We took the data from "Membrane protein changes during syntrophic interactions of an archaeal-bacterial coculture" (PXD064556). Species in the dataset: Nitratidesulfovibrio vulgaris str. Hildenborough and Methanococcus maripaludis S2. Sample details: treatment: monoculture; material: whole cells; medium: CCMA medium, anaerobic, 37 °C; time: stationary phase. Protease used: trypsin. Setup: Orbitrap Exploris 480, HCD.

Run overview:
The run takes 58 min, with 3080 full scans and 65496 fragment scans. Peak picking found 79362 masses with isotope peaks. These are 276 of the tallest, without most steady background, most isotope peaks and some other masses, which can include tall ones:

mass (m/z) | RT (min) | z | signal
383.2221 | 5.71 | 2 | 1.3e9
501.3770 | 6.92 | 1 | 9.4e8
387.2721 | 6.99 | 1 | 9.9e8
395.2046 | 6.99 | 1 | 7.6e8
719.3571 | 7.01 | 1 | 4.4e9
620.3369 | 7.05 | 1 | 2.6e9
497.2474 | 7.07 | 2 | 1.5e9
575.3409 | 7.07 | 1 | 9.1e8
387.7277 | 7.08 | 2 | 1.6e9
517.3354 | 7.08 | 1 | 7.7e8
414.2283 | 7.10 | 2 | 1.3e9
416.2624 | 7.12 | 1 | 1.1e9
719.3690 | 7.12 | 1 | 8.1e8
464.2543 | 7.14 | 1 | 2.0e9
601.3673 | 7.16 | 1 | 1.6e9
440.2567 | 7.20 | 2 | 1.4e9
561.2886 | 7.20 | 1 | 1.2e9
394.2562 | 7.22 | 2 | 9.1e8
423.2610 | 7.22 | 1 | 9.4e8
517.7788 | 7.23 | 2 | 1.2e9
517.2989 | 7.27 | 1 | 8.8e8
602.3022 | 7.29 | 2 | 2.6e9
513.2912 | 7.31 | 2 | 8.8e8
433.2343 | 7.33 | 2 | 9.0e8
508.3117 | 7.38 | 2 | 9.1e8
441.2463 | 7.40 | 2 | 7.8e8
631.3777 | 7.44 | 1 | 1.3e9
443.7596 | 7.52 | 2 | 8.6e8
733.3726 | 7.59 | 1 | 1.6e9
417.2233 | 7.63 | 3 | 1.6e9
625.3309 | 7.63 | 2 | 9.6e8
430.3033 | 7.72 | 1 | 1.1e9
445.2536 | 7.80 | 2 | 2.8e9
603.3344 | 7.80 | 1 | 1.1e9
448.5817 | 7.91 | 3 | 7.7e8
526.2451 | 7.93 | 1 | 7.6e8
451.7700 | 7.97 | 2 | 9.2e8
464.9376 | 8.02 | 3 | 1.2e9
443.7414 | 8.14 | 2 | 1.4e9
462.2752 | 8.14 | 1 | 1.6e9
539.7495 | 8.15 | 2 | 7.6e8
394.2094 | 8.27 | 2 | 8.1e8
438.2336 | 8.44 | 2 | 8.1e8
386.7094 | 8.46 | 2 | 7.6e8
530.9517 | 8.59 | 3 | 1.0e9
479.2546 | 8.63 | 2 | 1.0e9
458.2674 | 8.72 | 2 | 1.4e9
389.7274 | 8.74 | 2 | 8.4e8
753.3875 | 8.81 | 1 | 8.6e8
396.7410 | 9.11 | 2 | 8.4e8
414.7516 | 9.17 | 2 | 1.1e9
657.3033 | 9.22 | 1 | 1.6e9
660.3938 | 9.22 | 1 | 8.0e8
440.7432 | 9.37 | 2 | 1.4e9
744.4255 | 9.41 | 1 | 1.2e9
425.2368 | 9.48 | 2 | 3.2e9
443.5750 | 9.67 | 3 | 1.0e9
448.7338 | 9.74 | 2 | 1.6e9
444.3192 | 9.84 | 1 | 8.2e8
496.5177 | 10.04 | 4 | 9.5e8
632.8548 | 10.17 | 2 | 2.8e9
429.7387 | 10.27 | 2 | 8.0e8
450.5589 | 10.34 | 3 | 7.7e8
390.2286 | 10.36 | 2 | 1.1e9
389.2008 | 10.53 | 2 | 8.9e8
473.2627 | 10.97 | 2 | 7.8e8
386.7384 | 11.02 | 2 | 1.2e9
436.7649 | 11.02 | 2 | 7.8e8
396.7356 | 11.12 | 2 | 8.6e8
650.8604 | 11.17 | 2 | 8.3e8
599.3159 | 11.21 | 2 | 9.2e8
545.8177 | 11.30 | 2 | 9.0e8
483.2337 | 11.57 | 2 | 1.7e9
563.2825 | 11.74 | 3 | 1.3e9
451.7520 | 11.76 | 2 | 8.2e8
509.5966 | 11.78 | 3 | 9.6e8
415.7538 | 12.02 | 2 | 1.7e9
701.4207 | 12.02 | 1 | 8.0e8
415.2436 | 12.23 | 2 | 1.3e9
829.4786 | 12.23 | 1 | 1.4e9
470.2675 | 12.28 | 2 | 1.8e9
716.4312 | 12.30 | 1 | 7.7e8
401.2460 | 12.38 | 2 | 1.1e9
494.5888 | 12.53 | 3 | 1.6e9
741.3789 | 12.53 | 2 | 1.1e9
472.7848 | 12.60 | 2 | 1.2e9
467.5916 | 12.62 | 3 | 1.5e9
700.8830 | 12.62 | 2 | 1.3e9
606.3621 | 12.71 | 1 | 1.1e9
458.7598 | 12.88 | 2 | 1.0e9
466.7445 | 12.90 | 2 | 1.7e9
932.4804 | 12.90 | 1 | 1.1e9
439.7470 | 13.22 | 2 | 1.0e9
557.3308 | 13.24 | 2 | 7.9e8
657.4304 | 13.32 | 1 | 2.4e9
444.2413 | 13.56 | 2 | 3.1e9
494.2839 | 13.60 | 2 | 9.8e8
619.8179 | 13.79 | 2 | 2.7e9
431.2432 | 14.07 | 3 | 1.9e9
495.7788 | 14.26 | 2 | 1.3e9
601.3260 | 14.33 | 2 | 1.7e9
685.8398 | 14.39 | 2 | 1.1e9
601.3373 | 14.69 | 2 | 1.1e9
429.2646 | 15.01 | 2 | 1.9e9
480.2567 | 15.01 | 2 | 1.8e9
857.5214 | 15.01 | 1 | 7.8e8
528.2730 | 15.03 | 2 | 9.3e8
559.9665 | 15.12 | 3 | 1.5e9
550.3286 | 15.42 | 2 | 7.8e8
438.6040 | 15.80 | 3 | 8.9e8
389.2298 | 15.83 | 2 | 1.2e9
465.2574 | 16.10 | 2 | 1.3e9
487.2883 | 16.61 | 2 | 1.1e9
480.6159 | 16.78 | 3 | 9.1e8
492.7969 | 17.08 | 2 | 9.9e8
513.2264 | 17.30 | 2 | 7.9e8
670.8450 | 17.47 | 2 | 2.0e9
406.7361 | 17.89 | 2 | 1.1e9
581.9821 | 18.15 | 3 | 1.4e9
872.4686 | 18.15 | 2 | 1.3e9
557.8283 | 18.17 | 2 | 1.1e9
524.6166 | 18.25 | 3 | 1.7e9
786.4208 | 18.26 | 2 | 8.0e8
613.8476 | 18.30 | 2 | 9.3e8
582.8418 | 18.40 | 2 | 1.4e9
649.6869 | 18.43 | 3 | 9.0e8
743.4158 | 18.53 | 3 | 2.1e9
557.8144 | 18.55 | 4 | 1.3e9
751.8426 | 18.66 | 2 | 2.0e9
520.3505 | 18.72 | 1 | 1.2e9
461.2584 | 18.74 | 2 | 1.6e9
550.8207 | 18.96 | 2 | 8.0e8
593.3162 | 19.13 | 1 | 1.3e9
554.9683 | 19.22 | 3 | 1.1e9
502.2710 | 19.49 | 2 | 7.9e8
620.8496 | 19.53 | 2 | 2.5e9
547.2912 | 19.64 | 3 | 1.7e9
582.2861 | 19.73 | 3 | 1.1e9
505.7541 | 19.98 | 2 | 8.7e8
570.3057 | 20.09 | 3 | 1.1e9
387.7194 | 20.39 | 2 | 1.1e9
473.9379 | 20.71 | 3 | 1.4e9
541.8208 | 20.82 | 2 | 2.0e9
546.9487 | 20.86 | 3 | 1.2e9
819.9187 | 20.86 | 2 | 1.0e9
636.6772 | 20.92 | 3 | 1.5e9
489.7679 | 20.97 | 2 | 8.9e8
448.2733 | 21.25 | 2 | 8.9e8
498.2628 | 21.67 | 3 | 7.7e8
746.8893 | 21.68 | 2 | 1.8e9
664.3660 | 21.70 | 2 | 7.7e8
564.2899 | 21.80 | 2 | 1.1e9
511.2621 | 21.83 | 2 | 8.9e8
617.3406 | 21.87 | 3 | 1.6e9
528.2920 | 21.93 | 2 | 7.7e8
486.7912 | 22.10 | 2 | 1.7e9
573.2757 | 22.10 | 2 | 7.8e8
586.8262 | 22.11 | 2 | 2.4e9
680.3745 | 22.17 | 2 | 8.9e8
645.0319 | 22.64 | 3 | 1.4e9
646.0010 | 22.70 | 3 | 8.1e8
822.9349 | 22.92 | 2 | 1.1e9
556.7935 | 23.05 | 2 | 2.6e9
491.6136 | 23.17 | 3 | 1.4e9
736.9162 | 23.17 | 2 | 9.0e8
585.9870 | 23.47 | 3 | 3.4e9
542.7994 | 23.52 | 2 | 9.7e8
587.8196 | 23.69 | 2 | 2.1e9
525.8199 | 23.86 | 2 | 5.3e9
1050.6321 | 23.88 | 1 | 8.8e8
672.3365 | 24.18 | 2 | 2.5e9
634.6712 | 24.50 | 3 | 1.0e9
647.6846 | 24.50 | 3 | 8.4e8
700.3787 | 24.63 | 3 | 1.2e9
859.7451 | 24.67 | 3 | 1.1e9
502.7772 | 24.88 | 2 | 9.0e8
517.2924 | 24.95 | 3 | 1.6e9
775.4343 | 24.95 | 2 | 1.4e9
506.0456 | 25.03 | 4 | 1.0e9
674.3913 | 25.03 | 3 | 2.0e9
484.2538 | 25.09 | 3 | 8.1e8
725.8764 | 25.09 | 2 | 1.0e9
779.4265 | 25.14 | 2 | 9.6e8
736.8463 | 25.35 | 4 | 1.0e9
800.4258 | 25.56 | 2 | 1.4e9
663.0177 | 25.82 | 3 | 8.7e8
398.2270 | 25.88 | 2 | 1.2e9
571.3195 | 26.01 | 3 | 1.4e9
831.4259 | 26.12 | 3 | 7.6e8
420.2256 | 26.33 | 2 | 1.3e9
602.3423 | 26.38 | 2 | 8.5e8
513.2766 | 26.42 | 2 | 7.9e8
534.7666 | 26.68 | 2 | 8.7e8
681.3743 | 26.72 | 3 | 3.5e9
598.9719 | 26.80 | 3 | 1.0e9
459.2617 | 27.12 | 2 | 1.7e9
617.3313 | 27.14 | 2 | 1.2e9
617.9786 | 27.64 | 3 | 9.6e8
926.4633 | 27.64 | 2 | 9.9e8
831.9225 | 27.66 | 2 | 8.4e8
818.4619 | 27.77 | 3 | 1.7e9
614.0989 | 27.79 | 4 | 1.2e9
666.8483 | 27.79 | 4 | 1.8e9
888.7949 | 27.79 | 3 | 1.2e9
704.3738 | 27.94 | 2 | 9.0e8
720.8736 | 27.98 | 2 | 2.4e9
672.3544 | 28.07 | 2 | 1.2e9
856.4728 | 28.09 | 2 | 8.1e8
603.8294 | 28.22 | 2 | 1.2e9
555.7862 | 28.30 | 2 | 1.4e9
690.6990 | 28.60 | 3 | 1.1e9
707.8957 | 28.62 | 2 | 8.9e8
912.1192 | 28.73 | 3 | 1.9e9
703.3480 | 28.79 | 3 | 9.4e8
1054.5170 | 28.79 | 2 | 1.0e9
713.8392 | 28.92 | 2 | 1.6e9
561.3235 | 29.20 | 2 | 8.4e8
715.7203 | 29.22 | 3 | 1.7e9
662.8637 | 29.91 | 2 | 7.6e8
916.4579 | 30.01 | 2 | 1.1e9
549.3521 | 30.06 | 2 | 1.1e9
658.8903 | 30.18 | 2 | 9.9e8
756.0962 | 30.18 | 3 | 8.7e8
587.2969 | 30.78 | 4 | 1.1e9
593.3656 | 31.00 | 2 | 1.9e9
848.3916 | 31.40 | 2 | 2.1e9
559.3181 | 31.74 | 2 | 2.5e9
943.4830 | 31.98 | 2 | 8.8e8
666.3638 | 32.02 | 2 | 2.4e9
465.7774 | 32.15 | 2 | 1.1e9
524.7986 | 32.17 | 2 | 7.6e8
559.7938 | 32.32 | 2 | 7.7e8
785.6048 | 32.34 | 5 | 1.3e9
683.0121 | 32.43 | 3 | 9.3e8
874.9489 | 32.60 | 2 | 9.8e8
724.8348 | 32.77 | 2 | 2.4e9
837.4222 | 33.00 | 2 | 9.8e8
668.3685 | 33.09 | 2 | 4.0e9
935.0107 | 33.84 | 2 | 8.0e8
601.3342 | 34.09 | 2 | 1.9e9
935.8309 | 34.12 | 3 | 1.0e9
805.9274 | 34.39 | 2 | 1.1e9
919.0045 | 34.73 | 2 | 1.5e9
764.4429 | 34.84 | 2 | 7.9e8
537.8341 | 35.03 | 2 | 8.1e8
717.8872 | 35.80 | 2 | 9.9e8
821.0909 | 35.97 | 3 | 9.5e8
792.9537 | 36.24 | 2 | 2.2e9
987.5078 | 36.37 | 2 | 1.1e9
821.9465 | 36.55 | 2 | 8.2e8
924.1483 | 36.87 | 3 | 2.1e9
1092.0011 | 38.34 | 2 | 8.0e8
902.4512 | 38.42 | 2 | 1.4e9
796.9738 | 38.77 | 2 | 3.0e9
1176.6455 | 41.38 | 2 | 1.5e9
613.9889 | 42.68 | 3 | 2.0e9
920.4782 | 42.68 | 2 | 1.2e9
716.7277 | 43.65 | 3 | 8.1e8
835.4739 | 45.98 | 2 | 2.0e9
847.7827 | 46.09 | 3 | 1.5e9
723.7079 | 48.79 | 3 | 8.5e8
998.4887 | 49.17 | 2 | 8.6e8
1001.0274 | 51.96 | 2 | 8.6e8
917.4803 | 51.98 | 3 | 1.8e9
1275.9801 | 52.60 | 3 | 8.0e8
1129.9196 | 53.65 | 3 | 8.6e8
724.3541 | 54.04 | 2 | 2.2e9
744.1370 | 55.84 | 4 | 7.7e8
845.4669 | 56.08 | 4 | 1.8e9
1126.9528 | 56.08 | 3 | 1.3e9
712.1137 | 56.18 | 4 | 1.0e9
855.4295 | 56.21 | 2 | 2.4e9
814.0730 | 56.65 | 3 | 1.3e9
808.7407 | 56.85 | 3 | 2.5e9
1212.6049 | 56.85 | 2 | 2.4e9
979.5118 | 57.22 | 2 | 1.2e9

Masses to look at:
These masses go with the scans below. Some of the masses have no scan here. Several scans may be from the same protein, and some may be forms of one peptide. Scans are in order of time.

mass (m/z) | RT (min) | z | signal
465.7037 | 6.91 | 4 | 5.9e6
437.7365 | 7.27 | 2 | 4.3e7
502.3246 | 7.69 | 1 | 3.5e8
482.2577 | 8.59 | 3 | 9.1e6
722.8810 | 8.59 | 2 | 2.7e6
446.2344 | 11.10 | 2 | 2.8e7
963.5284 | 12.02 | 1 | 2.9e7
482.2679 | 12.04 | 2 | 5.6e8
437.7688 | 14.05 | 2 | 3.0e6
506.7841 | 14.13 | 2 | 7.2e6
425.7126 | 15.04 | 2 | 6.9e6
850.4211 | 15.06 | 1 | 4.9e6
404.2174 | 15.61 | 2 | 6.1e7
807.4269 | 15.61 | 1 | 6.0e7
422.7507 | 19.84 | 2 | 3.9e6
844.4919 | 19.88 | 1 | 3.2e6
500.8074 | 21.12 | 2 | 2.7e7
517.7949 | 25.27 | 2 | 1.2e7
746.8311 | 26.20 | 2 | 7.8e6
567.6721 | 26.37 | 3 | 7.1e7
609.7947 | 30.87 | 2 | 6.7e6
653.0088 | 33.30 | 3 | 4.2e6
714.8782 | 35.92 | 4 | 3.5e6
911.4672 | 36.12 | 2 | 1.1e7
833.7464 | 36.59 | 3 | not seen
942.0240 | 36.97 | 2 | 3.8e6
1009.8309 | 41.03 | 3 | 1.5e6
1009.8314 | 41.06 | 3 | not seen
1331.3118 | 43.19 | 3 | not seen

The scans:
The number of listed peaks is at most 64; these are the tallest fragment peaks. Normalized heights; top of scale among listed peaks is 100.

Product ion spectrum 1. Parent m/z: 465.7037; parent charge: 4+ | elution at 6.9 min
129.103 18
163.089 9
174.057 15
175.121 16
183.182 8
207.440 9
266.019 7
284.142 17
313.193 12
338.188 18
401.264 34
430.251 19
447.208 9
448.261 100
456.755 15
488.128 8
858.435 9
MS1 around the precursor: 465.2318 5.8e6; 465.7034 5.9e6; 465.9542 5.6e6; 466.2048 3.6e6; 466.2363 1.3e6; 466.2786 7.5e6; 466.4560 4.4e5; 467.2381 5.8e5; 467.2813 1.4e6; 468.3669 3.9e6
Fragment ions: no assignments
Likeliest peptide: unknown

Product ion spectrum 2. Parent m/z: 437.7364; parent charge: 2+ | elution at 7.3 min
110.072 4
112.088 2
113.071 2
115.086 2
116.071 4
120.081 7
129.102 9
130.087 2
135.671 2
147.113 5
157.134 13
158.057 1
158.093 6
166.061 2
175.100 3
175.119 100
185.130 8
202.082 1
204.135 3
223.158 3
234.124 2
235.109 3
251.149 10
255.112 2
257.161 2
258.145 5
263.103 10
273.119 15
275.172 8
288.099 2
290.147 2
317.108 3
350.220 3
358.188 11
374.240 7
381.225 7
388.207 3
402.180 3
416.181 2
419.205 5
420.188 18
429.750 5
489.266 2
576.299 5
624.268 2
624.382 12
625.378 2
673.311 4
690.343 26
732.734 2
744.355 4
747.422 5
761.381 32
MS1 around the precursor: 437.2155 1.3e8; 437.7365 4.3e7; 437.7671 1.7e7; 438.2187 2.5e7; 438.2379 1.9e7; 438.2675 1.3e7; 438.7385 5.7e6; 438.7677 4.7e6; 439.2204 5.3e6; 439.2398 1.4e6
Fragment ions:
m/z 129.102: y1-H2O+
m/z 130.087: y1-NH3+
m/z 147.113: y1+
m/z 157.134: a2+
m/z 185.130: b2+
m/z 255.112: int(ANS-H2O)
m/z 257.161: y2-H2O+
m/z 258.145: y2-NH3+
m/z 273.119: int(ANS)
m/z 275.172: y2+
m/z 317.108: int(NSD)
m/z 374.240: y3+
m/z 416.181: int(NSDV)
m/z 489.266: y4+
m/z 576.299: y5+
m/z 673.311: y6-NH3+
m/z 690.343: y6+
m/z 744.355: y7-NH3+
m/z 761.381: y7+
Likeliest peptide: IANSDVQK, firm

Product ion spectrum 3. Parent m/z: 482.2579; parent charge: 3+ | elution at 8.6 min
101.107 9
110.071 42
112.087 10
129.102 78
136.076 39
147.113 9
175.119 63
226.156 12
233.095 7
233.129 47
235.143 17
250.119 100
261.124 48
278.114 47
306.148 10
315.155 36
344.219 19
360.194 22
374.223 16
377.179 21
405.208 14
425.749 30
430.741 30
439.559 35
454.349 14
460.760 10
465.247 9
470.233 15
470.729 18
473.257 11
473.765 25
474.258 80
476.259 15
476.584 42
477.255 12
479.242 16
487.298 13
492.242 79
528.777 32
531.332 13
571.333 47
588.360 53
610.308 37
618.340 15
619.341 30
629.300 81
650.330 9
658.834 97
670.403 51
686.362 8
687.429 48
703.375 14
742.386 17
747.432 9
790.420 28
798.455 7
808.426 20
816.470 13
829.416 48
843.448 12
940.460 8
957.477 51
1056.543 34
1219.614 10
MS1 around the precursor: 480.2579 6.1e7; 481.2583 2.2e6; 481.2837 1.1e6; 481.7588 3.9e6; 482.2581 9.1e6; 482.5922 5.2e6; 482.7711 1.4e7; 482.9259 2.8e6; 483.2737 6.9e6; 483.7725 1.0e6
Fragment ions:
m/z 101.107: a1+
m/z 110.071: immonium H
m/z 112.087: immonium R-NH3
m/z 136.076: immonium Y
m/z 175.119: y1+
m/z 226.156: b2+
m/z 233.129: int(PY-CO)
m/z 261.124: int(PY)
m/z 306.148: y5-H2O++
m/z 315.155: y5++
m/z 360.194: int(PYV)
m/z 405.208: y3+
m/z 439.559: y11+++
m/z 470.233: y8-H2O++
m/z 470.729: y8-NH3++
m/z 476.259: prec-H2O+++
m/z 476.584: prec-NH3+++
m/z 479.242: y8++
m/z 492.242: y4+
m/z 528.777: y9++
m/z 610.308: y10++
m/z 629.300: y5+
m/z 658.834: y11++
m/z 703.375: b6+
m/z 742.386: y6+
m/z 798.455: b7-H2O+
m/z 816.470: b7+
m/z 829.416: y7+
m/z 957.477: y8+
m/z 1056.543: y9+
m/z 1219.614: y10+
Likeliest peptide: KPYVQSIHSTER, firm

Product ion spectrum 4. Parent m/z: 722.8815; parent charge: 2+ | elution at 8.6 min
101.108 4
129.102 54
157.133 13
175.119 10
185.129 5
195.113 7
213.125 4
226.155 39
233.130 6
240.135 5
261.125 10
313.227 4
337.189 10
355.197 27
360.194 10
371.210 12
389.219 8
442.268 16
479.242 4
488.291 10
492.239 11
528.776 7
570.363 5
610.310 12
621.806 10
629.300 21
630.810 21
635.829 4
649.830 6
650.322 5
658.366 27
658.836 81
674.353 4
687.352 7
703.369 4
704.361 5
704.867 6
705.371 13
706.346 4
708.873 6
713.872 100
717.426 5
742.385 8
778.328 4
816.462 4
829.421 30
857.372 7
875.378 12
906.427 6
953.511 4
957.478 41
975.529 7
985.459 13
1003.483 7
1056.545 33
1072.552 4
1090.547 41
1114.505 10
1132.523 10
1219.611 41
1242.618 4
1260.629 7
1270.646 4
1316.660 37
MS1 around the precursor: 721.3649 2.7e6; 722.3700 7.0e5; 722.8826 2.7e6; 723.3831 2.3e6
Same neutral mass as scan 3, at another charge and at about the same time. Recurring here: scan 3's y7+, y8+, y8++, y9+, y9++, y10+, y10++ and y11++.
Fragment ions:
m/z 101.108: a1+
m/z 175.119: y1+
m/z 226.155: b2+
m/z 233.130: int(PY-CO)
m/z 261.125: int(PY)
m/z 360.194: int(PYV)
m/z 371.210: b3-H2O+
m/z 389.219: b3+
m/z 479.242: y8++
m/z 488.291: b4+
m/z 492.239: y4+
m/z 528.776: y9++
m/z 610.310: y10++
m/z 629.300: y5+
m/z 635.829: b11++
m/z 649.830: y11-H2O++
m/z 650.322: y11-NH3++
m/z 658.836: y11++
m/z 713.872: prec-H2O++
m/z 742.385: y6+
m/z 816.462: b7+
m/z 829.421: y7+
m/z 953.511: b8+
m/z 957.478: y8+
m/z 1056.545: y9+
m/z 1219.611: y10+
m/z 1270.646: b11+
m/z 1316.660: y11+
Likeliest peptide: KPYVQSIHSTER, firm

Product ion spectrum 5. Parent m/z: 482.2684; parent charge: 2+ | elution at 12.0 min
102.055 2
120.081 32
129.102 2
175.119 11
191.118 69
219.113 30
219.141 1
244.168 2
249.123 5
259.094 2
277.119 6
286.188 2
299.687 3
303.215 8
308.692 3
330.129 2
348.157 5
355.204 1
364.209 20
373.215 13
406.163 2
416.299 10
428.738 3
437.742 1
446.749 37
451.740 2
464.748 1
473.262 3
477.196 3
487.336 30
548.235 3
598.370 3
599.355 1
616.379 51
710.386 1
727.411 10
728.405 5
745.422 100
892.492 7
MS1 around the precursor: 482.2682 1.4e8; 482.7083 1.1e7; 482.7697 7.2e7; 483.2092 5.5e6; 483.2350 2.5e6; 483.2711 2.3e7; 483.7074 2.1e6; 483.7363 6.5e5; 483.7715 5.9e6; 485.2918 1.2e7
Fragment ions:
m/z 102.055: immonium E
m/z 120.081: immonium F
m/z 175.119: y1+
m/z 191.118: a2+
m/z 219.113: b2+
m/z 249.123: int(FE-CO)
m/z 259.094: int(EE)
m/z 277.119: int(FE)
m/z 286.188: y2-NH3+
m/z 299.687: y5-H2O++
m/z 303.215: y2+
m/z 308.692: y5++
m/z 330.129: int(EEA)
m/z 348.157: b3+
m/z 364.209: y6-H2O++
m/z 373.215: y6++
m/z 406.163: int(FEE)
m/z 416.299: y3+
m/z 437.742: y7-H2O++
m/z 446.749: y7++
m/z 473.262: prec-H2O++
m/z 477.196: b4+
m/z 487.336: y4+
m/z 548.235: b5+
m/z 598.370: y5-H2O+
m/z 599.355: y5-NH3+
m/z 616.379: y5+
m/z 727.411: y6-H2O+
m/z 745.422: y6+
m/z 892.492: y7+
Likeliest peptide: AFEEAIKR, firm

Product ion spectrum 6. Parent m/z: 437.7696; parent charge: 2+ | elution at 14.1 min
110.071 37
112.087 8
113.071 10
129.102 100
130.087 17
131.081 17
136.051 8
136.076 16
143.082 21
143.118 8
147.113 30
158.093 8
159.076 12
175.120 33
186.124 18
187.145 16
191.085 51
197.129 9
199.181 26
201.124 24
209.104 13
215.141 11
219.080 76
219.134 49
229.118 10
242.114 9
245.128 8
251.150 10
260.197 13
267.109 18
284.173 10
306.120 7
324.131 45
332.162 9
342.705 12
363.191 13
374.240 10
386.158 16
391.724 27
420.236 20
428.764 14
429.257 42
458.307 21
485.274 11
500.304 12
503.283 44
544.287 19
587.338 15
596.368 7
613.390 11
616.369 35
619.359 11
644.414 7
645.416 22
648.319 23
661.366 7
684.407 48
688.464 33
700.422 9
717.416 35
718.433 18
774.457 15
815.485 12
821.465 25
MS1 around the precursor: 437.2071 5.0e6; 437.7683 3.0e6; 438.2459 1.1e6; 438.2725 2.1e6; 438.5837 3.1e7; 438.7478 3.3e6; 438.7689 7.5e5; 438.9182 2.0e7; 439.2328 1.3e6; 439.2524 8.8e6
Fragment ions:
m/z 112.087: immonium R-NH3
m/z 158.093: y1-NH3+
m/z 175.120: y1+
m/z 245.128: y2-NH3+
m/z 428.764: prec-H2O++
m/z 429.257: prec-NH3++
m/z 500.304: b4+
m/z 596.368: b5-NH3+
m/z 613.390: b5+
m/z 619.359: y5+
m/z 700.422: b6+
m/z 718.433: y6+
Likeliest peptide: RVLMISR, fair

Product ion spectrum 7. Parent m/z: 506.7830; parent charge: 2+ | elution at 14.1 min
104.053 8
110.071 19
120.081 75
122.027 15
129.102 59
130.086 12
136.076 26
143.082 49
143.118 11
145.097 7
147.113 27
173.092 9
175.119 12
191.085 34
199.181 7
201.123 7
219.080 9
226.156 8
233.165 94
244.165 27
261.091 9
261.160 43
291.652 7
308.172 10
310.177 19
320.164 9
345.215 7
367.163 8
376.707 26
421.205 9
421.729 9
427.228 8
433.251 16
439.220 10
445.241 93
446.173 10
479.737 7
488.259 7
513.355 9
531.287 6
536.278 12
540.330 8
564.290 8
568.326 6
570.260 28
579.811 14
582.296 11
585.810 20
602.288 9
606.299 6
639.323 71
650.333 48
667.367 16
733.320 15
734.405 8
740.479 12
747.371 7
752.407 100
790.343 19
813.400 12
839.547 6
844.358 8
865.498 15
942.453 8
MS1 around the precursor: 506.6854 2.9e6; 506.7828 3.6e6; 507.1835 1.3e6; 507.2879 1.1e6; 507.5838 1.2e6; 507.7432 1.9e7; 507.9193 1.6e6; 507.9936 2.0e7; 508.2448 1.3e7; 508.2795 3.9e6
Fragment ions:
m/z 110.071: immonium H
m/z 120.081: immonium F
m/z 129.102: y1-H2O+
m/z 130.086: y1-NH3+
m/z 147.113: y1+
m/z 233.165: a2+
m/z 261.160: b2+
m/z 291.652: y5++
m/z 308.172: int(IGH)
m/z 320.164: y6++
m/z 376.707: y7++
m/z 427.228: y4-H2O+
m/z 433.251: y8++
m/z 445.241: y4+
m/z 540.330: a5+
m/z 564.290: y5-H2O+
m/z 568.326: b5+
m/z 582.296: y5+
m/z 639.323: y6+
m/z 752.407: y7+
m/z 865.498: y8+
Likeliest peptide: FLIGHPNSK, firm

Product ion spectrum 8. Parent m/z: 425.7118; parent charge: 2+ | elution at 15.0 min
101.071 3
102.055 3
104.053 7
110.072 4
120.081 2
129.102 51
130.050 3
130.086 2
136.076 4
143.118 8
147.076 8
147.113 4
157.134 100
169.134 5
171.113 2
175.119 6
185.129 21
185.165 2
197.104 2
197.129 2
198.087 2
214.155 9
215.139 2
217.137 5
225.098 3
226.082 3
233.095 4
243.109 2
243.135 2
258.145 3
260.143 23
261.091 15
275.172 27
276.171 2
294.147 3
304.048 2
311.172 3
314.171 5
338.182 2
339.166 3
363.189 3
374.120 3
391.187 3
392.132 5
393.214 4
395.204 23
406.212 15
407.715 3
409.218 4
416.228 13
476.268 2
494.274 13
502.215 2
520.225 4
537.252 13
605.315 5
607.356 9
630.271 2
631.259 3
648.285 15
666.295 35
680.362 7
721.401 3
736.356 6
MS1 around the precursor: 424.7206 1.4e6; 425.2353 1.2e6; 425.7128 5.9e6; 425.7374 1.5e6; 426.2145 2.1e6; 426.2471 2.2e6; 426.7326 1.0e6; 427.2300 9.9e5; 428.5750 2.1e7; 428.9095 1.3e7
Fragment ions:
m/z 101.071: immonium Q
m/z 102.055: immonium E
m/z 104.053: immonium M
m/z 130.050: y1-NH3+
m/z 147.076: y1+
m/z 157.134: a2+
m/z 185.129: b2+
m/z 215.139: int(IE-CO)
m/z 233.095: int(EM-CO)
m/z 243.135: int(IE)
m/z 258.145: y2-NH3+
m/z 260.143: int(MK)
m/z 261.091: int(EM)
m/z 275.172: y2+
m/z 314.171: b3+
m/z 374.120: int(EMM-H2O)
m/z 392.132: int(EMM)
m/z 406.212: y3+
m/z 520.225: y4-NH3+
m/z 537.252: y4+
m/z 648.285: y5-H2O+
m/z 666.295: y5+
Likeliest peptide: AIEMMKQ, firm

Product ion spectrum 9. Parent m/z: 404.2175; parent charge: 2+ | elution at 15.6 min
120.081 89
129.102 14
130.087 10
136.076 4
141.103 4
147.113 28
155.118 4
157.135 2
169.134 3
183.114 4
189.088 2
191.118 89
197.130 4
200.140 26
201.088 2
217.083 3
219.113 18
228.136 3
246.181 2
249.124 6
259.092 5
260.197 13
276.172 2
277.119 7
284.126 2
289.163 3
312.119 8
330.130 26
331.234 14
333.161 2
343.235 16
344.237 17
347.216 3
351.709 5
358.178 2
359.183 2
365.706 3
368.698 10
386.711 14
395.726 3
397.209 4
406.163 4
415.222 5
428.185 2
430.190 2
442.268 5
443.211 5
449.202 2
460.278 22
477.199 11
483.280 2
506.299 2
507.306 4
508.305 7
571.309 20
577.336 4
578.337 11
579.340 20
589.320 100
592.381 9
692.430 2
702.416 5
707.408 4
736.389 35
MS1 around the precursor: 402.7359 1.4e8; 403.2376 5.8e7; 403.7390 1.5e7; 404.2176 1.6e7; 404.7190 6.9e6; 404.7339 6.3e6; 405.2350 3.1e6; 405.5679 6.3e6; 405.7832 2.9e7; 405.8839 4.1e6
Compared with scan 5, the neutral mass is about 156.10 Da lighter. Shared peaks include that scan's b2+ and b4+. Shifted by that mass: scan 5's y2+ to 147.113 (y1+ here), y3+ to 260.197 (y2+ here), y4+ to 331.234 (y3+ here), y5+ to 460.278 (y4+ here), y6+ to 589.320 (y5+ here).
Fragment ions:
m/z 120.081: immonium F
m/z 129.102: y1-H2O+
m/z 130.087: y1-NH3+
m/z 147.113: y1+
m/z 191.118: a2+
m/z 201.088: int(EA)
m/z 219.113: b2+
m/z 249.124: int(FE-CO)
m/z 259.092: int(EE)
m/z 260.197: y2+
m/z 277.119: int(FE)
m/z 312.119: int(EEA-H2O)
m/z 330.130: int(EEA)
m/z 331.234: y3+
m/z 368.698: y6++
m/z 406.163: int(FEE)
m/z 442.268: y4-H2O+
m/z 443.211: int(EEAI)
m/z 449.202: a4+
m/z 460.278: y4+
m/z 477.199: b4+
m/z 571.309: y5-H2O+
m/z 589.320: y5+
m/z 736.389: y6+
Likeliest peptide: AFEEAIK, firm

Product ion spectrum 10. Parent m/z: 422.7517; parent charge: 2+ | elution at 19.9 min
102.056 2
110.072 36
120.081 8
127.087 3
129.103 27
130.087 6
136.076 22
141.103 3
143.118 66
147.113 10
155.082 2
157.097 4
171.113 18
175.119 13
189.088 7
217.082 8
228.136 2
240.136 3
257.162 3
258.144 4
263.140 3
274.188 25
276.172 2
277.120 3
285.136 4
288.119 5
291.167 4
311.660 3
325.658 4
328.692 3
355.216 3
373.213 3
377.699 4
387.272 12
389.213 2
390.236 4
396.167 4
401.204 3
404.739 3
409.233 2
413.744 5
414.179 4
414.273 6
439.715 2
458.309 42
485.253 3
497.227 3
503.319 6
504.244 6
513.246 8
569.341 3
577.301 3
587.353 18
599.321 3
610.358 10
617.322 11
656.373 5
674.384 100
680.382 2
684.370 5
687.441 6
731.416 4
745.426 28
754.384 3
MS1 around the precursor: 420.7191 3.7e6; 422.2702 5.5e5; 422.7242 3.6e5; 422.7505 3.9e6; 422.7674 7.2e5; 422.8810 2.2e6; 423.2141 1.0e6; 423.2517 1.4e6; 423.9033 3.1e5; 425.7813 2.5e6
Fragment ions:
m/z 102.056: immonium E
m/z 143.118: a2+
m/z 171.113: b2+
m/z 175.119: y1+
m/z 189.088: int(SE-CO)
m/z 217.082: int(SE)
m/z 240.136: b3-H2O+
m/z 257.162: y2-NH3+
m/z 258.144: b3+
m/z 274.188: y2+
m/z 288.119: int(SEA)
m/z 328.692: y6-H2O++
m/z 387.272: y3+
m/z 401.204: int(LSEA)
m/z 413.744: prec-H2O++
m/z 458.309: y4+
m/z 569.341: y5-H2O+
m/z 587.353: y5+
m/z 656.373: y6-H2O+
m/z 674.384: y6+
Likeliest peptide: GLSEALVR, firm
Probable co-eluting peptide: HFEVHLDDVR [z=3] - b2+ 285.136, y3+ 389.213, b3+ 414.179, y4+ 504.244, b4+ 513.246, y5+ 617.322, y6+ 754.384

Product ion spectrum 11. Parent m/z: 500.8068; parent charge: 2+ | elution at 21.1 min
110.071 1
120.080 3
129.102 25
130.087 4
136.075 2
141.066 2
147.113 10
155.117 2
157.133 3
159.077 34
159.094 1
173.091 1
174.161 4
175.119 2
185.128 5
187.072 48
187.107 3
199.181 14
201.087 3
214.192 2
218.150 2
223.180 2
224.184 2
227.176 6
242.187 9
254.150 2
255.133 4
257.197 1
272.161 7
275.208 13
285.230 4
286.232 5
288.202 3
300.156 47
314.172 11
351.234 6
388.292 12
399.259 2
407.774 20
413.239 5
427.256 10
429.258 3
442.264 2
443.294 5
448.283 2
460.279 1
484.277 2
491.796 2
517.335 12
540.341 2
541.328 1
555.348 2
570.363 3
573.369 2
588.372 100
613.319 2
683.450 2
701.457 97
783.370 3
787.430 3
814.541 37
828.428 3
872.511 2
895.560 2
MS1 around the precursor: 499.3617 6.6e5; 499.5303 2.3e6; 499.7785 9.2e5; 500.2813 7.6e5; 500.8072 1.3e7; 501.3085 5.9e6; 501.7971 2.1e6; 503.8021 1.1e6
Fragment ions:
m/z 129.102: y1-H2O+
m/z 130.087: y1-NH3+
m/z 147.113: y1+
m/z 157.133: int(AL-CO)
m/z 159.077: a2+
m/z 173.091: int(AE-CO)
m/z 185.128: int(AL)
m/z 187.072: b2+
m/z 199.181: int(LI-CO)
m/z 201.087: int(AE)
m/z 214.192: int(LK-CO)
m/z 227.176: int(LI)
m/z 242.187: int(LK)
m/z 257.197: y2-H2O+
m/z 272.161: a3+
m/z 275.208: y2+
m/z 300.156: b3+
m/z 314.172: int(IAE)
m/z 351.234: y6++
m/z 388.292: y3+
m/z 399.259: y7-NH3++
m/z 407.774: y7++
m/z 413.239: b4+
m/z 427.256: int(LIAE)
m/z 442.264: int(AELK)
m/z 443.294: y8++
m/z 484.277: b5+
m/z 491.796: prec-H2O++
m/z 517.335: y4+
m/z 570.363: y5-H2O+
m/z 588.372: y5+
m/z 613.319: b6+
m/z 683.450: y6-H2O+
m/z 701.457: y6+
m/z 814.541: y7+
Likeliest peptide: DALIAELKK, firm

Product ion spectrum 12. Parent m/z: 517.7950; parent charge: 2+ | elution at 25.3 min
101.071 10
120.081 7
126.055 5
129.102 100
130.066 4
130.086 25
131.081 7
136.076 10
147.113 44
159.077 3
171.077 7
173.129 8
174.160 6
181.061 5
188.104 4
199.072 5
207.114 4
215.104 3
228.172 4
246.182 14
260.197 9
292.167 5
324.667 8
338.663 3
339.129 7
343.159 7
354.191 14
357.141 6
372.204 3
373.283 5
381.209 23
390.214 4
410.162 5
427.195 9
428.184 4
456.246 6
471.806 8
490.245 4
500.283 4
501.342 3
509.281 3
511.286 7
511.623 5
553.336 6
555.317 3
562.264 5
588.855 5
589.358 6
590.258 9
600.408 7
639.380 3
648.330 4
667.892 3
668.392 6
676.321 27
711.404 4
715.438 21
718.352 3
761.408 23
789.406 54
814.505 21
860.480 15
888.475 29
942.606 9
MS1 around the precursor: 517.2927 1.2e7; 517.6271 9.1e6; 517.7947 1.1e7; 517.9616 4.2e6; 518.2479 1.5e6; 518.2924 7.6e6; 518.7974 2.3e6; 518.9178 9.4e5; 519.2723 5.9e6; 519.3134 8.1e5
Fragment ions:
m/z 120.081: immonium F
m/z 129.102: y1-H2O+
m/z 130.086: y1-NH3+
m/z 147.113: y1+
m/z 228.172: y2-H2O+
m/z 246.182: y2+
m/z 338.663: b5++
m/z 490.245: b4+
m/z 509.281: prec-NH3++
m/z 648.330: a5+
m/z 676.321: b5+
m/z 761.408: a6+
m/z 789.406: b6+
m/z 860.480: a7+
m/z 888.475: b7+
Likeliest peptide: GFREWIVK, tentative
Probable co-eluting peptide: QSGTAYKVDVQLLK [z=3] - y2+ 260.197, y3+ 373.283, y4+ 501.342, y5+ 600.408, y6+ 715.438, y7+ 814.505, y8+ 942.606

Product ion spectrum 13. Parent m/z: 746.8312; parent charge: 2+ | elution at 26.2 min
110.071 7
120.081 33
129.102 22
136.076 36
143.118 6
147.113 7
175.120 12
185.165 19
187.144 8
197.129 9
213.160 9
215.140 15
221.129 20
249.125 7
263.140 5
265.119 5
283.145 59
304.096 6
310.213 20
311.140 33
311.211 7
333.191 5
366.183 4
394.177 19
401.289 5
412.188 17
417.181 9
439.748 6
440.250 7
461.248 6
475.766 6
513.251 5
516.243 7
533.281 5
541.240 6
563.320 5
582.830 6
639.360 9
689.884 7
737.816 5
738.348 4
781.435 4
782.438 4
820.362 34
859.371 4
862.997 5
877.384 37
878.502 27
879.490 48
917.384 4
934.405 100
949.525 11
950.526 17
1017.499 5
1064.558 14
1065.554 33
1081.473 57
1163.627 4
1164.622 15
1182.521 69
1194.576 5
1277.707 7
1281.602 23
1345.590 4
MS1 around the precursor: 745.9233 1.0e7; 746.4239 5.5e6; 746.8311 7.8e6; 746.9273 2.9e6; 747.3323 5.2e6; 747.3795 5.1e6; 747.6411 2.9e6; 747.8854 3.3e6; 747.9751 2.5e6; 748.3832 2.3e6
Fragment ions: no assignments
Likeliest peptide: none found

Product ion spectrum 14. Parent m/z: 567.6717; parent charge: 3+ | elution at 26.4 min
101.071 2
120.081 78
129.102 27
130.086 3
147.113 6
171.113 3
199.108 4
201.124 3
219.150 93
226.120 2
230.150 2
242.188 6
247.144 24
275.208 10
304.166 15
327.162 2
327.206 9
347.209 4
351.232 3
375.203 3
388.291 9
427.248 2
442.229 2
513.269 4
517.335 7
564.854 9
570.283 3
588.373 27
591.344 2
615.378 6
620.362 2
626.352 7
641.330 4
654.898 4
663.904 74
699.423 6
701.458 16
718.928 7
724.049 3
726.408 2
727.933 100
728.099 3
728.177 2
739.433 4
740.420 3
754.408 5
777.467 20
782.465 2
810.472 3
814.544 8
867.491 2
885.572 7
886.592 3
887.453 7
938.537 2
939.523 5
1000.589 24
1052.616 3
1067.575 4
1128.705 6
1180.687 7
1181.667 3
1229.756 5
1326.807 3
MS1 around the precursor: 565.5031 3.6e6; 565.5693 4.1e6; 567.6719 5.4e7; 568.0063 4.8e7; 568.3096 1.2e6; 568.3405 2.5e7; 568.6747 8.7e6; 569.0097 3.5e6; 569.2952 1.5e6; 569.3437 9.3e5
Against scan 11, the neutral mass is about 700.39 Da heavier. Shared peaks include scan 11's y1+, y2+, y3+, y4+, y5+, y6+, y6++ and y7+.
Fragment ions:
m/z 120.081: immonium F
m/z 129.102: y1-H2O+
m/z 130.086: y1-NH3+
m/z 147.113: y1+
m/z 171.113: int(PT-CO)
m/z 199.108: int(PT)
m/z 219.150: a2+
m/z 226.120: int(GAP)
m/z 230.150: int(TK)
m/z 242.188: int(LK)
m/z 247.144: b2+
m/z 275.208: y2+
m/z 304.166: b3+
m/z 327.206: int(PTK)
m/z 347.209: a4+
m/z 351.232: y6++
m/z 375.203: b4+
m/z 388.291: y3+
m/z 442.229: int(PTKD)
m/z 513.269: int(PTKDA)
m/z 517.335: y4+
m/z 564.854: y10++
m/z 588.373: y5+
m/z 615.378: y11++
m/z 626.352: int(PTKDAL)
m/z 654.898: y12-H2O++
m/z 663.904: y12++
m/z 699.423: y13++
m/z 701.458: y6+
m/z 718.928: y14-H2O++
m/z 727.933: y14++
m/z 777.467: y15++
m/z 814.544: y7+
m/z 885.572: y8+
m/z 1128.705: y10+
m/z 1229.756: y11+
m/z 1326.807: y12+
Likeliest peptide: FVGAPTKDALIAELKK, firm

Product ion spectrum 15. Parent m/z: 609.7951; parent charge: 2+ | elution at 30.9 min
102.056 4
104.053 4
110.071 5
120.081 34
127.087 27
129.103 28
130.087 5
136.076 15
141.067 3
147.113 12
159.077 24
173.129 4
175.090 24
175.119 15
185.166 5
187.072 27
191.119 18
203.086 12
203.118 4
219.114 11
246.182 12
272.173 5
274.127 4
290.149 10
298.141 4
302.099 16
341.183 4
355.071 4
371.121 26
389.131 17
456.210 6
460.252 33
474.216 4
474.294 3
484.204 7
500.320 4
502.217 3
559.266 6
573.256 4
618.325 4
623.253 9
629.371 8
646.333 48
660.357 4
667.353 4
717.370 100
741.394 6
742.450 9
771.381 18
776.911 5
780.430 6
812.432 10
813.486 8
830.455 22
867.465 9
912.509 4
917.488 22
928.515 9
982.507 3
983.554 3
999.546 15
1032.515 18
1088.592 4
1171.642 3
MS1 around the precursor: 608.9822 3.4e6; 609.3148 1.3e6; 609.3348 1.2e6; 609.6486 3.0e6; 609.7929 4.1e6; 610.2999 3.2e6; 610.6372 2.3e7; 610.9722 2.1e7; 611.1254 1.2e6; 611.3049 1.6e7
Fragment ions:
m/z 159.077: a2+
m/z 175.119: y1+
m/z 187.072: b2+
m/z 290.149: y2+
m/z 302.099: b3+
m/z 371.121: b4-H2O+
m/z 389.131: b4+
m/z 460.252: y4+
m/z 484.204: b5-H2O+
m/z 502.217: b5+
m/z 573.256: b6+
m/z 646.333: y5+
m/z 717.370: y6+
m/z 830.455: y7+
m/z 917.488: y8+
m/z 1032.515: y9+
Likeliest peptide: DADSIAWGLDR, firm

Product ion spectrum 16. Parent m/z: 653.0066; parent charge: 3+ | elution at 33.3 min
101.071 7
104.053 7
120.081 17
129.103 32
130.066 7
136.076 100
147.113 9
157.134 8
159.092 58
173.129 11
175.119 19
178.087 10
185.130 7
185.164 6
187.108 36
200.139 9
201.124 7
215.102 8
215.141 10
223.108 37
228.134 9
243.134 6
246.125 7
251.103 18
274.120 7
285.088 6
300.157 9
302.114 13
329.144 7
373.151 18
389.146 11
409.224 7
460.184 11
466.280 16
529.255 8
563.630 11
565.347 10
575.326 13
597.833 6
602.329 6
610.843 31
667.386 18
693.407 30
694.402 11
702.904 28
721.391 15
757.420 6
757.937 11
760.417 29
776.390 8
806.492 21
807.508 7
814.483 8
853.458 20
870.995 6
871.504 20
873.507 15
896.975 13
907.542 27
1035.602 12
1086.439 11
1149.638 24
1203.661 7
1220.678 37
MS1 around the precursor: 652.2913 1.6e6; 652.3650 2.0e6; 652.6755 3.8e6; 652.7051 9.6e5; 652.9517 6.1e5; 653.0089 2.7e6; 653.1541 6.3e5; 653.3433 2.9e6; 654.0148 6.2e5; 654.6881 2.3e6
Fragment ions:
m/z 101.071: immonium Q
m/z 136.076: immonium Y
m/z 157.134: int(AI-CO)
m/z 159.092: immonium W
m/z 175.119: y1+
m/z 185.130: int(AI)
m/z 200.139: int(QV-CO)
m/z 215.141: int(TI)
m/z 223.108: a2+
m/z 228.134: int(QV)
m/z 246.125: int(SW-CO)
m/z 251.103: b2+
m/z 274.120: int(SW)
m/z 300.157: int(DAI)
m/z 302.114: int(WD)
m/z 373.151: int(WDA)
m/z 389.146: int(SWD)
m/z 460.184: int(SWDA)
m/z 466.280: y3+
m/z 565.347: y4+
m/z 575.326: y9++
m/z 602.329: y10-NH3++
m/z 610.843: y10++
m/z 667.386: y11++
m/z 693.407: y5+
m/z 702.904: y12++
m/z 760.417: y13++
m/z 806.492: y6+
m/z 853.458: y14++
m/z 896.975: y15++
m/z 907.542: y7+
m/z 1035.602: y8+
m/z 1149.638: y9+
m/z 1203.661: y10-NH3+
m/z 1220.678: y10+
Likeliest peptide: YSWDAIANQTIQVYKR with an M+1 precursor, firm

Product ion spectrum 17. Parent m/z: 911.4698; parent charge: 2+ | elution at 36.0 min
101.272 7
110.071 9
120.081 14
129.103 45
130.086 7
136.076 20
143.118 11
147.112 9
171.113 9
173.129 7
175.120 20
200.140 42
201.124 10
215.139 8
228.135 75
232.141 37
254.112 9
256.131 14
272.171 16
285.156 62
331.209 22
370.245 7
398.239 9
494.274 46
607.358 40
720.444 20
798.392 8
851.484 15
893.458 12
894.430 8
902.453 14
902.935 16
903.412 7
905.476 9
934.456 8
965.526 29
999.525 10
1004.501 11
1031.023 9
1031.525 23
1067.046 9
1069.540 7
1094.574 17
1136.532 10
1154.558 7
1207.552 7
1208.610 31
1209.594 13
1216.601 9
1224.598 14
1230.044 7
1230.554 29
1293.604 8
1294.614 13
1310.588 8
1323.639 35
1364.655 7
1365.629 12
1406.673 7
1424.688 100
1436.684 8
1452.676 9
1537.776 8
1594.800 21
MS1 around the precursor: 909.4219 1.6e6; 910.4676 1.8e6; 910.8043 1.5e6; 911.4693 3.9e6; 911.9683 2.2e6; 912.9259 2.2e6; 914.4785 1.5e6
Fragment ions:
m/z 136.076: immonium Y
m/z 143.118: int(LG-CO)
m/z 171.113: int(LG)
m/z 175.120: y1+
m/z 200.140: a2+
m/z 215.139: int(IT)
m/z 228.135: b2+
m/z 232.141: y2+
m/z 285.156: b3+
m/z 331.209: y3+
m/z 370.245: a4+
m/z 398.239: b4+
m/z 494.274: y4+
m/z 607.358: y5+
m/z 720.444: y6+
m/z 851.484: y7+
m/z 902.453: prec-H2O++
m/z 965.526: y8+
m/z 1094.574: y9+
m/z 1208.610: y10+
m/z 1323.639: y11+
m/z 1406.673: y12-H2O+
m/z 1424.688: y12+
m/z 1537.776: y13+
m/z 1594.800: y14+
Likeliest peptide: NLGITDNENMILYVGR, firm

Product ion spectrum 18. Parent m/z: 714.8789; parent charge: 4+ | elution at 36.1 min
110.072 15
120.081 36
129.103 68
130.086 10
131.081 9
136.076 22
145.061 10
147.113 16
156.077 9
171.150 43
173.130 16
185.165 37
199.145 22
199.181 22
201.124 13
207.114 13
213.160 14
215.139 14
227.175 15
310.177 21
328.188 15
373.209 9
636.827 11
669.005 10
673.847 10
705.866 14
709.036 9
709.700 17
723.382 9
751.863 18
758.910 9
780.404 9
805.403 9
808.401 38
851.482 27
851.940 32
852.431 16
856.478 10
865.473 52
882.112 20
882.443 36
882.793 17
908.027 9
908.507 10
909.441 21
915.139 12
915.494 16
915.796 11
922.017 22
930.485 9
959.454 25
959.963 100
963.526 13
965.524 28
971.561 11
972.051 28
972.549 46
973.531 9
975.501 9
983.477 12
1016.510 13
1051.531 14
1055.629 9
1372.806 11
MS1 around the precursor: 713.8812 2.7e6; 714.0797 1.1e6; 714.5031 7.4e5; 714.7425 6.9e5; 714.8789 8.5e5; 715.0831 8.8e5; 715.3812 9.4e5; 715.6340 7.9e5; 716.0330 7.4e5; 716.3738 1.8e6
Fragment ions:
m/z 110.072: immonium H
m/z 129.103: y1-H2O+
m/z 130.086: y1-NH3+
m/z 147.113: y1+
m/z 185.165: a2+
m/z 213.160: b2+
m/z 310.177: b3-H2O+
m/z 328.188: b3+
m/z 373.209: y3+
m/z 882.112: y23+++
m/z 882.443: y23+++ isotope
m/z 915.139: y24+++
m/z 930.485: y16++
m/z 983.477: y8+
m/z 1051.531: y18++
Likeliest peptide: IVDEVAKEIEGIEVVHINVMEHPEK, good

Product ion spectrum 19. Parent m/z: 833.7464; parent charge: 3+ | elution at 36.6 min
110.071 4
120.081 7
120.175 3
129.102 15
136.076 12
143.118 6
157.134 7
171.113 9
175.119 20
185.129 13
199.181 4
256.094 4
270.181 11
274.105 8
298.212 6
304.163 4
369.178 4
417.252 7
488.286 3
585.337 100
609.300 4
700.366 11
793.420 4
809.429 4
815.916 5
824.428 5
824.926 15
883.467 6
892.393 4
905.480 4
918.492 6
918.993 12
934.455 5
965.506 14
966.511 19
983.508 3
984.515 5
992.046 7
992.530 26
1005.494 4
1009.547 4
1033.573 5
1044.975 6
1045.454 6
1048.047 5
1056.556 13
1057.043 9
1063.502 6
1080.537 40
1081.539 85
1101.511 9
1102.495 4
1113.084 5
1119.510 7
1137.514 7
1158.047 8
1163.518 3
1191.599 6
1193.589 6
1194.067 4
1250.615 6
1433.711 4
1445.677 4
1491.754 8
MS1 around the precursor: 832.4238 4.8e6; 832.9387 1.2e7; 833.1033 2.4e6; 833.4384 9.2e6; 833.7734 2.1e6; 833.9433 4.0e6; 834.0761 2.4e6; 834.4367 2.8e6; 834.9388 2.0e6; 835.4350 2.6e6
Fragment ions: no assignments
Likeliest peptide: no confident match

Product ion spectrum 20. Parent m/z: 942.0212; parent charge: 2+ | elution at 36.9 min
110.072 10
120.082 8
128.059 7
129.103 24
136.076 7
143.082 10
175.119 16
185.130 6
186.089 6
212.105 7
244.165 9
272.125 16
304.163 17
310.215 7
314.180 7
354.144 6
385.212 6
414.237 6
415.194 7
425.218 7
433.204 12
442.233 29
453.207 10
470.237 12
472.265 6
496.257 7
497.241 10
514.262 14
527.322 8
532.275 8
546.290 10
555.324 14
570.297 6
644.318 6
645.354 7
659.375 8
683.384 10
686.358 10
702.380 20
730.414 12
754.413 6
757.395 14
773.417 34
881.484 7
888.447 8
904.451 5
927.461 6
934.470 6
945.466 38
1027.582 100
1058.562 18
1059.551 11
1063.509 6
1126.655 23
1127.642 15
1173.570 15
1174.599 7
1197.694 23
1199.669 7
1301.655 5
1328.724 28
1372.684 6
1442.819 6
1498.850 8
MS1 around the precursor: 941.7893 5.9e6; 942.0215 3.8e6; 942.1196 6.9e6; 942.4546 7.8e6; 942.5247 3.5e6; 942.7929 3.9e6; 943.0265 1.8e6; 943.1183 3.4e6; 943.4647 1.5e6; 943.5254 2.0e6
Fragment ions:
m/z 129.103: y1-H2O+
m/z 143.082: b2+
m/z 272.125: b3+
m/z 385.212: b4+
m/z 414.237: y4-H2O+
m/z 442.233: b5+
m/z 527.322: a6+
m/z 546.290: y5+
m/z 555.324: b6+
m/z 659.375: y6+
m/z 686.358: b7+
m/z 730.414: y7+
m/z 757.395: b8+
m/z 1027.582: y10+
m/z 1126.655: y11+
m/z 1197.694: y12+
m/z 1328.724: y13+
m/z 1498.850: y15+
Likeliest peptide: AAELGIMAVPTVAINGEVK, firm

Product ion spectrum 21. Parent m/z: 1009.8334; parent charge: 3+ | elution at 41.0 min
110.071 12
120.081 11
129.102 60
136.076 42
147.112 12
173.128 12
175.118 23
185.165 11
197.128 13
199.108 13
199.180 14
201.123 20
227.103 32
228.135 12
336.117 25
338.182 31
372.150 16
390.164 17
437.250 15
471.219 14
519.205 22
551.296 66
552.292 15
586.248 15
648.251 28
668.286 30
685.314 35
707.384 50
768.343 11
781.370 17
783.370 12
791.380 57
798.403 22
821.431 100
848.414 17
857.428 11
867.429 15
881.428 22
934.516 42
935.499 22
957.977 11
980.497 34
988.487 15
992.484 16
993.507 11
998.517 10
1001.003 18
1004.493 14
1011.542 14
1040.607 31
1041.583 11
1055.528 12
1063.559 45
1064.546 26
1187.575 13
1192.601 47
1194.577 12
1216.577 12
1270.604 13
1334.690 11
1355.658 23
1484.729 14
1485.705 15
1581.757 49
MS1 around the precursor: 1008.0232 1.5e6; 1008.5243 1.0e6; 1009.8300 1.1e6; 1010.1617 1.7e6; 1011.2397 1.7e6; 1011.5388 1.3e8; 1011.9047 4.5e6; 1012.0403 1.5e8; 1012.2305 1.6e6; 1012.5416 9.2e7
Fragment ions:
m/z 136.076: immonium Y
m/z 173.128: int(TV-CO)
m/z 175.118: y1+
m/z 199.108: int(PE-CO)
m/z 201.123: int(TV)
m/z 227.103: int(PE)
m/z 228.135: int(IN)
m/z 336.117: int(GYD)
m/z 338.182: y2+
m/z 372.150: b4+
m/z 390.164: int(PEY)
m/z 437.250: y3+
m/z 471.219: b5+
m/z 519.205: int(PEYE)
m/z 551.296: y4+
m/z 586.248: b6+
m/z 648.251: int(PEYEE)
m/z 668.286: b7-NH3+
m/z 685.314: b7+
m/z 707.384: y6+
m/z 781.370: b8-NH3+
m/z 791.380: y13++
m/z 798.403: b8+
m/z 821.431: y7+
m/z 881.428: b9-H2O+
m/z 934.516: y8+
m/z 980.497: b10-H2O+
m/z 998.517: b10+
m/z 1055.528: b11+
m/z 1063.559: y9+
m/z 1192.601: y10+
m/z 1270.604: y22-NH3++
m/z 1355.658: y11+
m/z 1484.729: y12+
m/z 1581.757: y13+
Likeliest peptide: AGNEVDVITVGYDLPEYEEINGVNVYR, firm

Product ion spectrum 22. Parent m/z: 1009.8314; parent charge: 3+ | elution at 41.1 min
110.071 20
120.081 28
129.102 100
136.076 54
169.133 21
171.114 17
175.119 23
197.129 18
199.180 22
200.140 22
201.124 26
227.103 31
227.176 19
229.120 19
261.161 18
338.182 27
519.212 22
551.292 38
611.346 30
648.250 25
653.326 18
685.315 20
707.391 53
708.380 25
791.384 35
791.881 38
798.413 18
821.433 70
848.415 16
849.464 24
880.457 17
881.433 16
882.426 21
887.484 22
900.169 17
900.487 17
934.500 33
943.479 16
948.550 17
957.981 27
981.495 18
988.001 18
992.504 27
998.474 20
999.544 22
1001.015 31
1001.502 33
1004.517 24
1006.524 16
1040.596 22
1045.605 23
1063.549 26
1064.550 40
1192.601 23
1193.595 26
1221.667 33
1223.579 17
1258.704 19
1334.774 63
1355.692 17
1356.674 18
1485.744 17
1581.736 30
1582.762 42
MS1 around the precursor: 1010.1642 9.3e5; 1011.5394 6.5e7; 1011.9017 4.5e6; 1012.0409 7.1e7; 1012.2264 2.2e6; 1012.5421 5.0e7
Same precursor as scan 21 and at about the same time. Recurring here: that scan's y4+, y6+, y7+, y8+, y9+, y10+, y13+ and y13++.
Fragment ions:
m/z 136.076: immonium Y
m/z 175.119: y1+
m/z 338.182: y2+
m/z 519.212: int(PEYE)
m/z 551.292: y4+
m/z 648.250: int(PEYEE)
m/z 685.315: b7+
m/z 707.391: y6+
m/z 791.384: y13++
m/z 791.881: y13++ isotope
m/z 798.413: b8+
m/z 821.433: y7+
m/z 881.433: b9-H2O+
m/z 882.426: b9-NH3+
m/z 934.500: y8+
m/z 981.495: b10-NH3+
m/z 1063.549: y9+
m/z 1192.601: y10+
m/z 1193.595: y10+ isotope
m/z 1581.736: y13+
Likeliest peptide: AGNEVDVITVGYDLPEYEEINGVNVYR, good

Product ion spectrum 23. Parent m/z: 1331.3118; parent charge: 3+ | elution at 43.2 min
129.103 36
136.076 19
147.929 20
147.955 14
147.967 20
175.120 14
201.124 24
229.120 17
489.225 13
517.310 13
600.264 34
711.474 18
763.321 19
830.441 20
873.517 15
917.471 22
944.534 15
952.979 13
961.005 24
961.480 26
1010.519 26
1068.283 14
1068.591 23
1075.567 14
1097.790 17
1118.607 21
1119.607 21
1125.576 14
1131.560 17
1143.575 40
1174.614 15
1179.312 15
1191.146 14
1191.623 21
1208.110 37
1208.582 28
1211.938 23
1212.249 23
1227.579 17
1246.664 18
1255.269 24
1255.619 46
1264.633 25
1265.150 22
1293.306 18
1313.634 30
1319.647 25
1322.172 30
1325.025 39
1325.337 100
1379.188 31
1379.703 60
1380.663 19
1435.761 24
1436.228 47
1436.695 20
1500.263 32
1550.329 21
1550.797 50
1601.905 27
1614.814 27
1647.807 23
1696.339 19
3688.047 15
Fragment ions:
m/z 136.076: immonium Y
m/z 175.120: y1+
m/z 201.124: a2+
m/z 229.120: b2+
m/z 517.310: y4+
m/z 600.264: b5+
m/z 763.321: b6+
m/z 830.441: y15++
m/z 873.517: y7+
m/z 917.471: y17++
m/z 1010.519: y19++
m/z 1118.607: y10+
m/z 1119.607: y10+ isotope
m/z 1143.575: y21++
m/z 1208.110: y22++
m/z 1246.664: y11+
m/z 1255.619: y23-H2O++
m/z 1264.633: y23++
m/z 1319.647: y24-H2O++
m/z 1379.188: y25++
m/z 1614.814: y29++
m/z 1696.339: y30++
Likeliest peptide: DIENQYETQITQIEHEVSSSGQEVQSSAKEVTQLR with an M+1 precursor, tentative; alternatively DIENQYETQITQ[Deamidated]IEHEVSSSGQEVQSSAKEVTQLR, speculative
A deamidated peptide is hard to tell from a heavier isotope of the unmodified one.

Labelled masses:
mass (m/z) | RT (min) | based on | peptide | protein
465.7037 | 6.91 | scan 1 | not assigned | -
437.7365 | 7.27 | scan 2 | IANSDVQK | secE
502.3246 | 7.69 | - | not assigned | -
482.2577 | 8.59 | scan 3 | KPYVQSIHSTER | Glycosyl transferase, group 1 (Q6LXQ6)
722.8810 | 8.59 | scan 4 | KPYVQSIHSTER | Glycosyl transferase, group 1 (Q6LXQ6)
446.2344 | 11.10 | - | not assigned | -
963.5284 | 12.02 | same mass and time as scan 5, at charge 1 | AFEEAIKR | rpl40e
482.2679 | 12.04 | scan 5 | AFEEAIKR | rpl40e
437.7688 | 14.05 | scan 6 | RVLMISR (uncertain) | secE, if the peptide is right
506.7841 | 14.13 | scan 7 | FLIGHPNSK | Glycosyl transferase, group 1 (Q6LXQ6)
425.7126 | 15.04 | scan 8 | AIEMMKQ | Glycosyl transferase, group 1 (Q6LXQ6)
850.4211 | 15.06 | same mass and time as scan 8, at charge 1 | AIEMMKQ | Glycosyl transferase, group 1 (Q6LXQ6)
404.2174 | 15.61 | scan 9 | AFEEAIK | rpl40e
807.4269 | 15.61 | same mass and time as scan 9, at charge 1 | AFEEAIK | rpl40e
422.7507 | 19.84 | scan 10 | GLSEALVR | Glycosyl transferase, group 1 (Q6LXQ6)
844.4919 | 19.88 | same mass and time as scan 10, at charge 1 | GLSEALVR | Glycosyl transferase, group 1 (Q6LXQ6)
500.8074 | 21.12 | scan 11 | DALIAELKK | Thioredoxin:Glutaredoxin:Thioredoxins/glutaredoxi n (Q6LWS1)
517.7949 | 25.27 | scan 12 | GFREWIVK (uncertain) | Glycosyl transferase, group 1 (Q6LXQ6), if the peptide is right
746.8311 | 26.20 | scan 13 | not assigned | -
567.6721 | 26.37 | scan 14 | FVGAPTKDALIAELKK | Thioredoxin:Glutaredoxin:Thioredoxins/glutaredoxi n (Q6LWS1)
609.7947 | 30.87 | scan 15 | DADSIAWGLDR | Glycosyl transferase, group 1 (Q6LXQ6)
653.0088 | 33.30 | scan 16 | YSWDAIANQTIQVYKR with an M+1 precursor | Glycosyl transferase, group 1 (Q6LXQ6)
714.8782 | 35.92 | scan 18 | IVDEVAKEIEGIEVVHINVMEHPEK | Thioredoxin:Glutaredoxin:Thioredoxins/glutaredoxi n (Q6LWS1)
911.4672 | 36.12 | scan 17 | NLGITDNENMILYVGR | Glycosyl transferase, group 1 (Q6LXQ6)
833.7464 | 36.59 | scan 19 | not assigned | -
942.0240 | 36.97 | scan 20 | AAELGIMAVPTVAINGEVK | Thioredoxin:Glutaredoxin:Thioredoxins/glutaredoxi n (Q6LWS1)
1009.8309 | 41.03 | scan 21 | AGNEVDVITVGYDLPEYEEINGVNVYR | Glycosyl transferase, group 1 (Q6LXQ6)
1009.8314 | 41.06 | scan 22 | AGNEVDVITVGYDLPEYEEINGVNVYR | Glycosyl transferase, group 1 (Q6LXQ6)
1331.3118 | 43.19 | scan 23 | DIENQYETQITQIEHEVSSSGQEVQSSAKEVTQLR with an M+1 precursor (uncertain) | KRT9 of Homo sapiens (or a close relative), a contaminant

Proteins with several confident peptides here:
- Scans 3, 4, 7, 8, 10, 15, 16, 17, 21 and 22: 8 peptides of Glycosyl transferase, group 1 (MMP1293, Q6LXQ6). These scans cover residues 24-58, 113-124, 201-216, 233-241, 336-346 and 369-391 of its 391 residues. Scan 12 may belong here too.
- Scans 5 and 9: 2 peptides of Large ribosomal subunit protein eL40 (rpl40e, P62026). These scans cover residues 2-9 of its 47 residues.
- Scans 11, 14, 18 and 20: 4 peptides of Thioredoxin:Glutaredoxin:Thioredoxins/glutaredoxi n (MMP1635, Q6LWS1). These scans cover residues 21-80 of its 80 residues.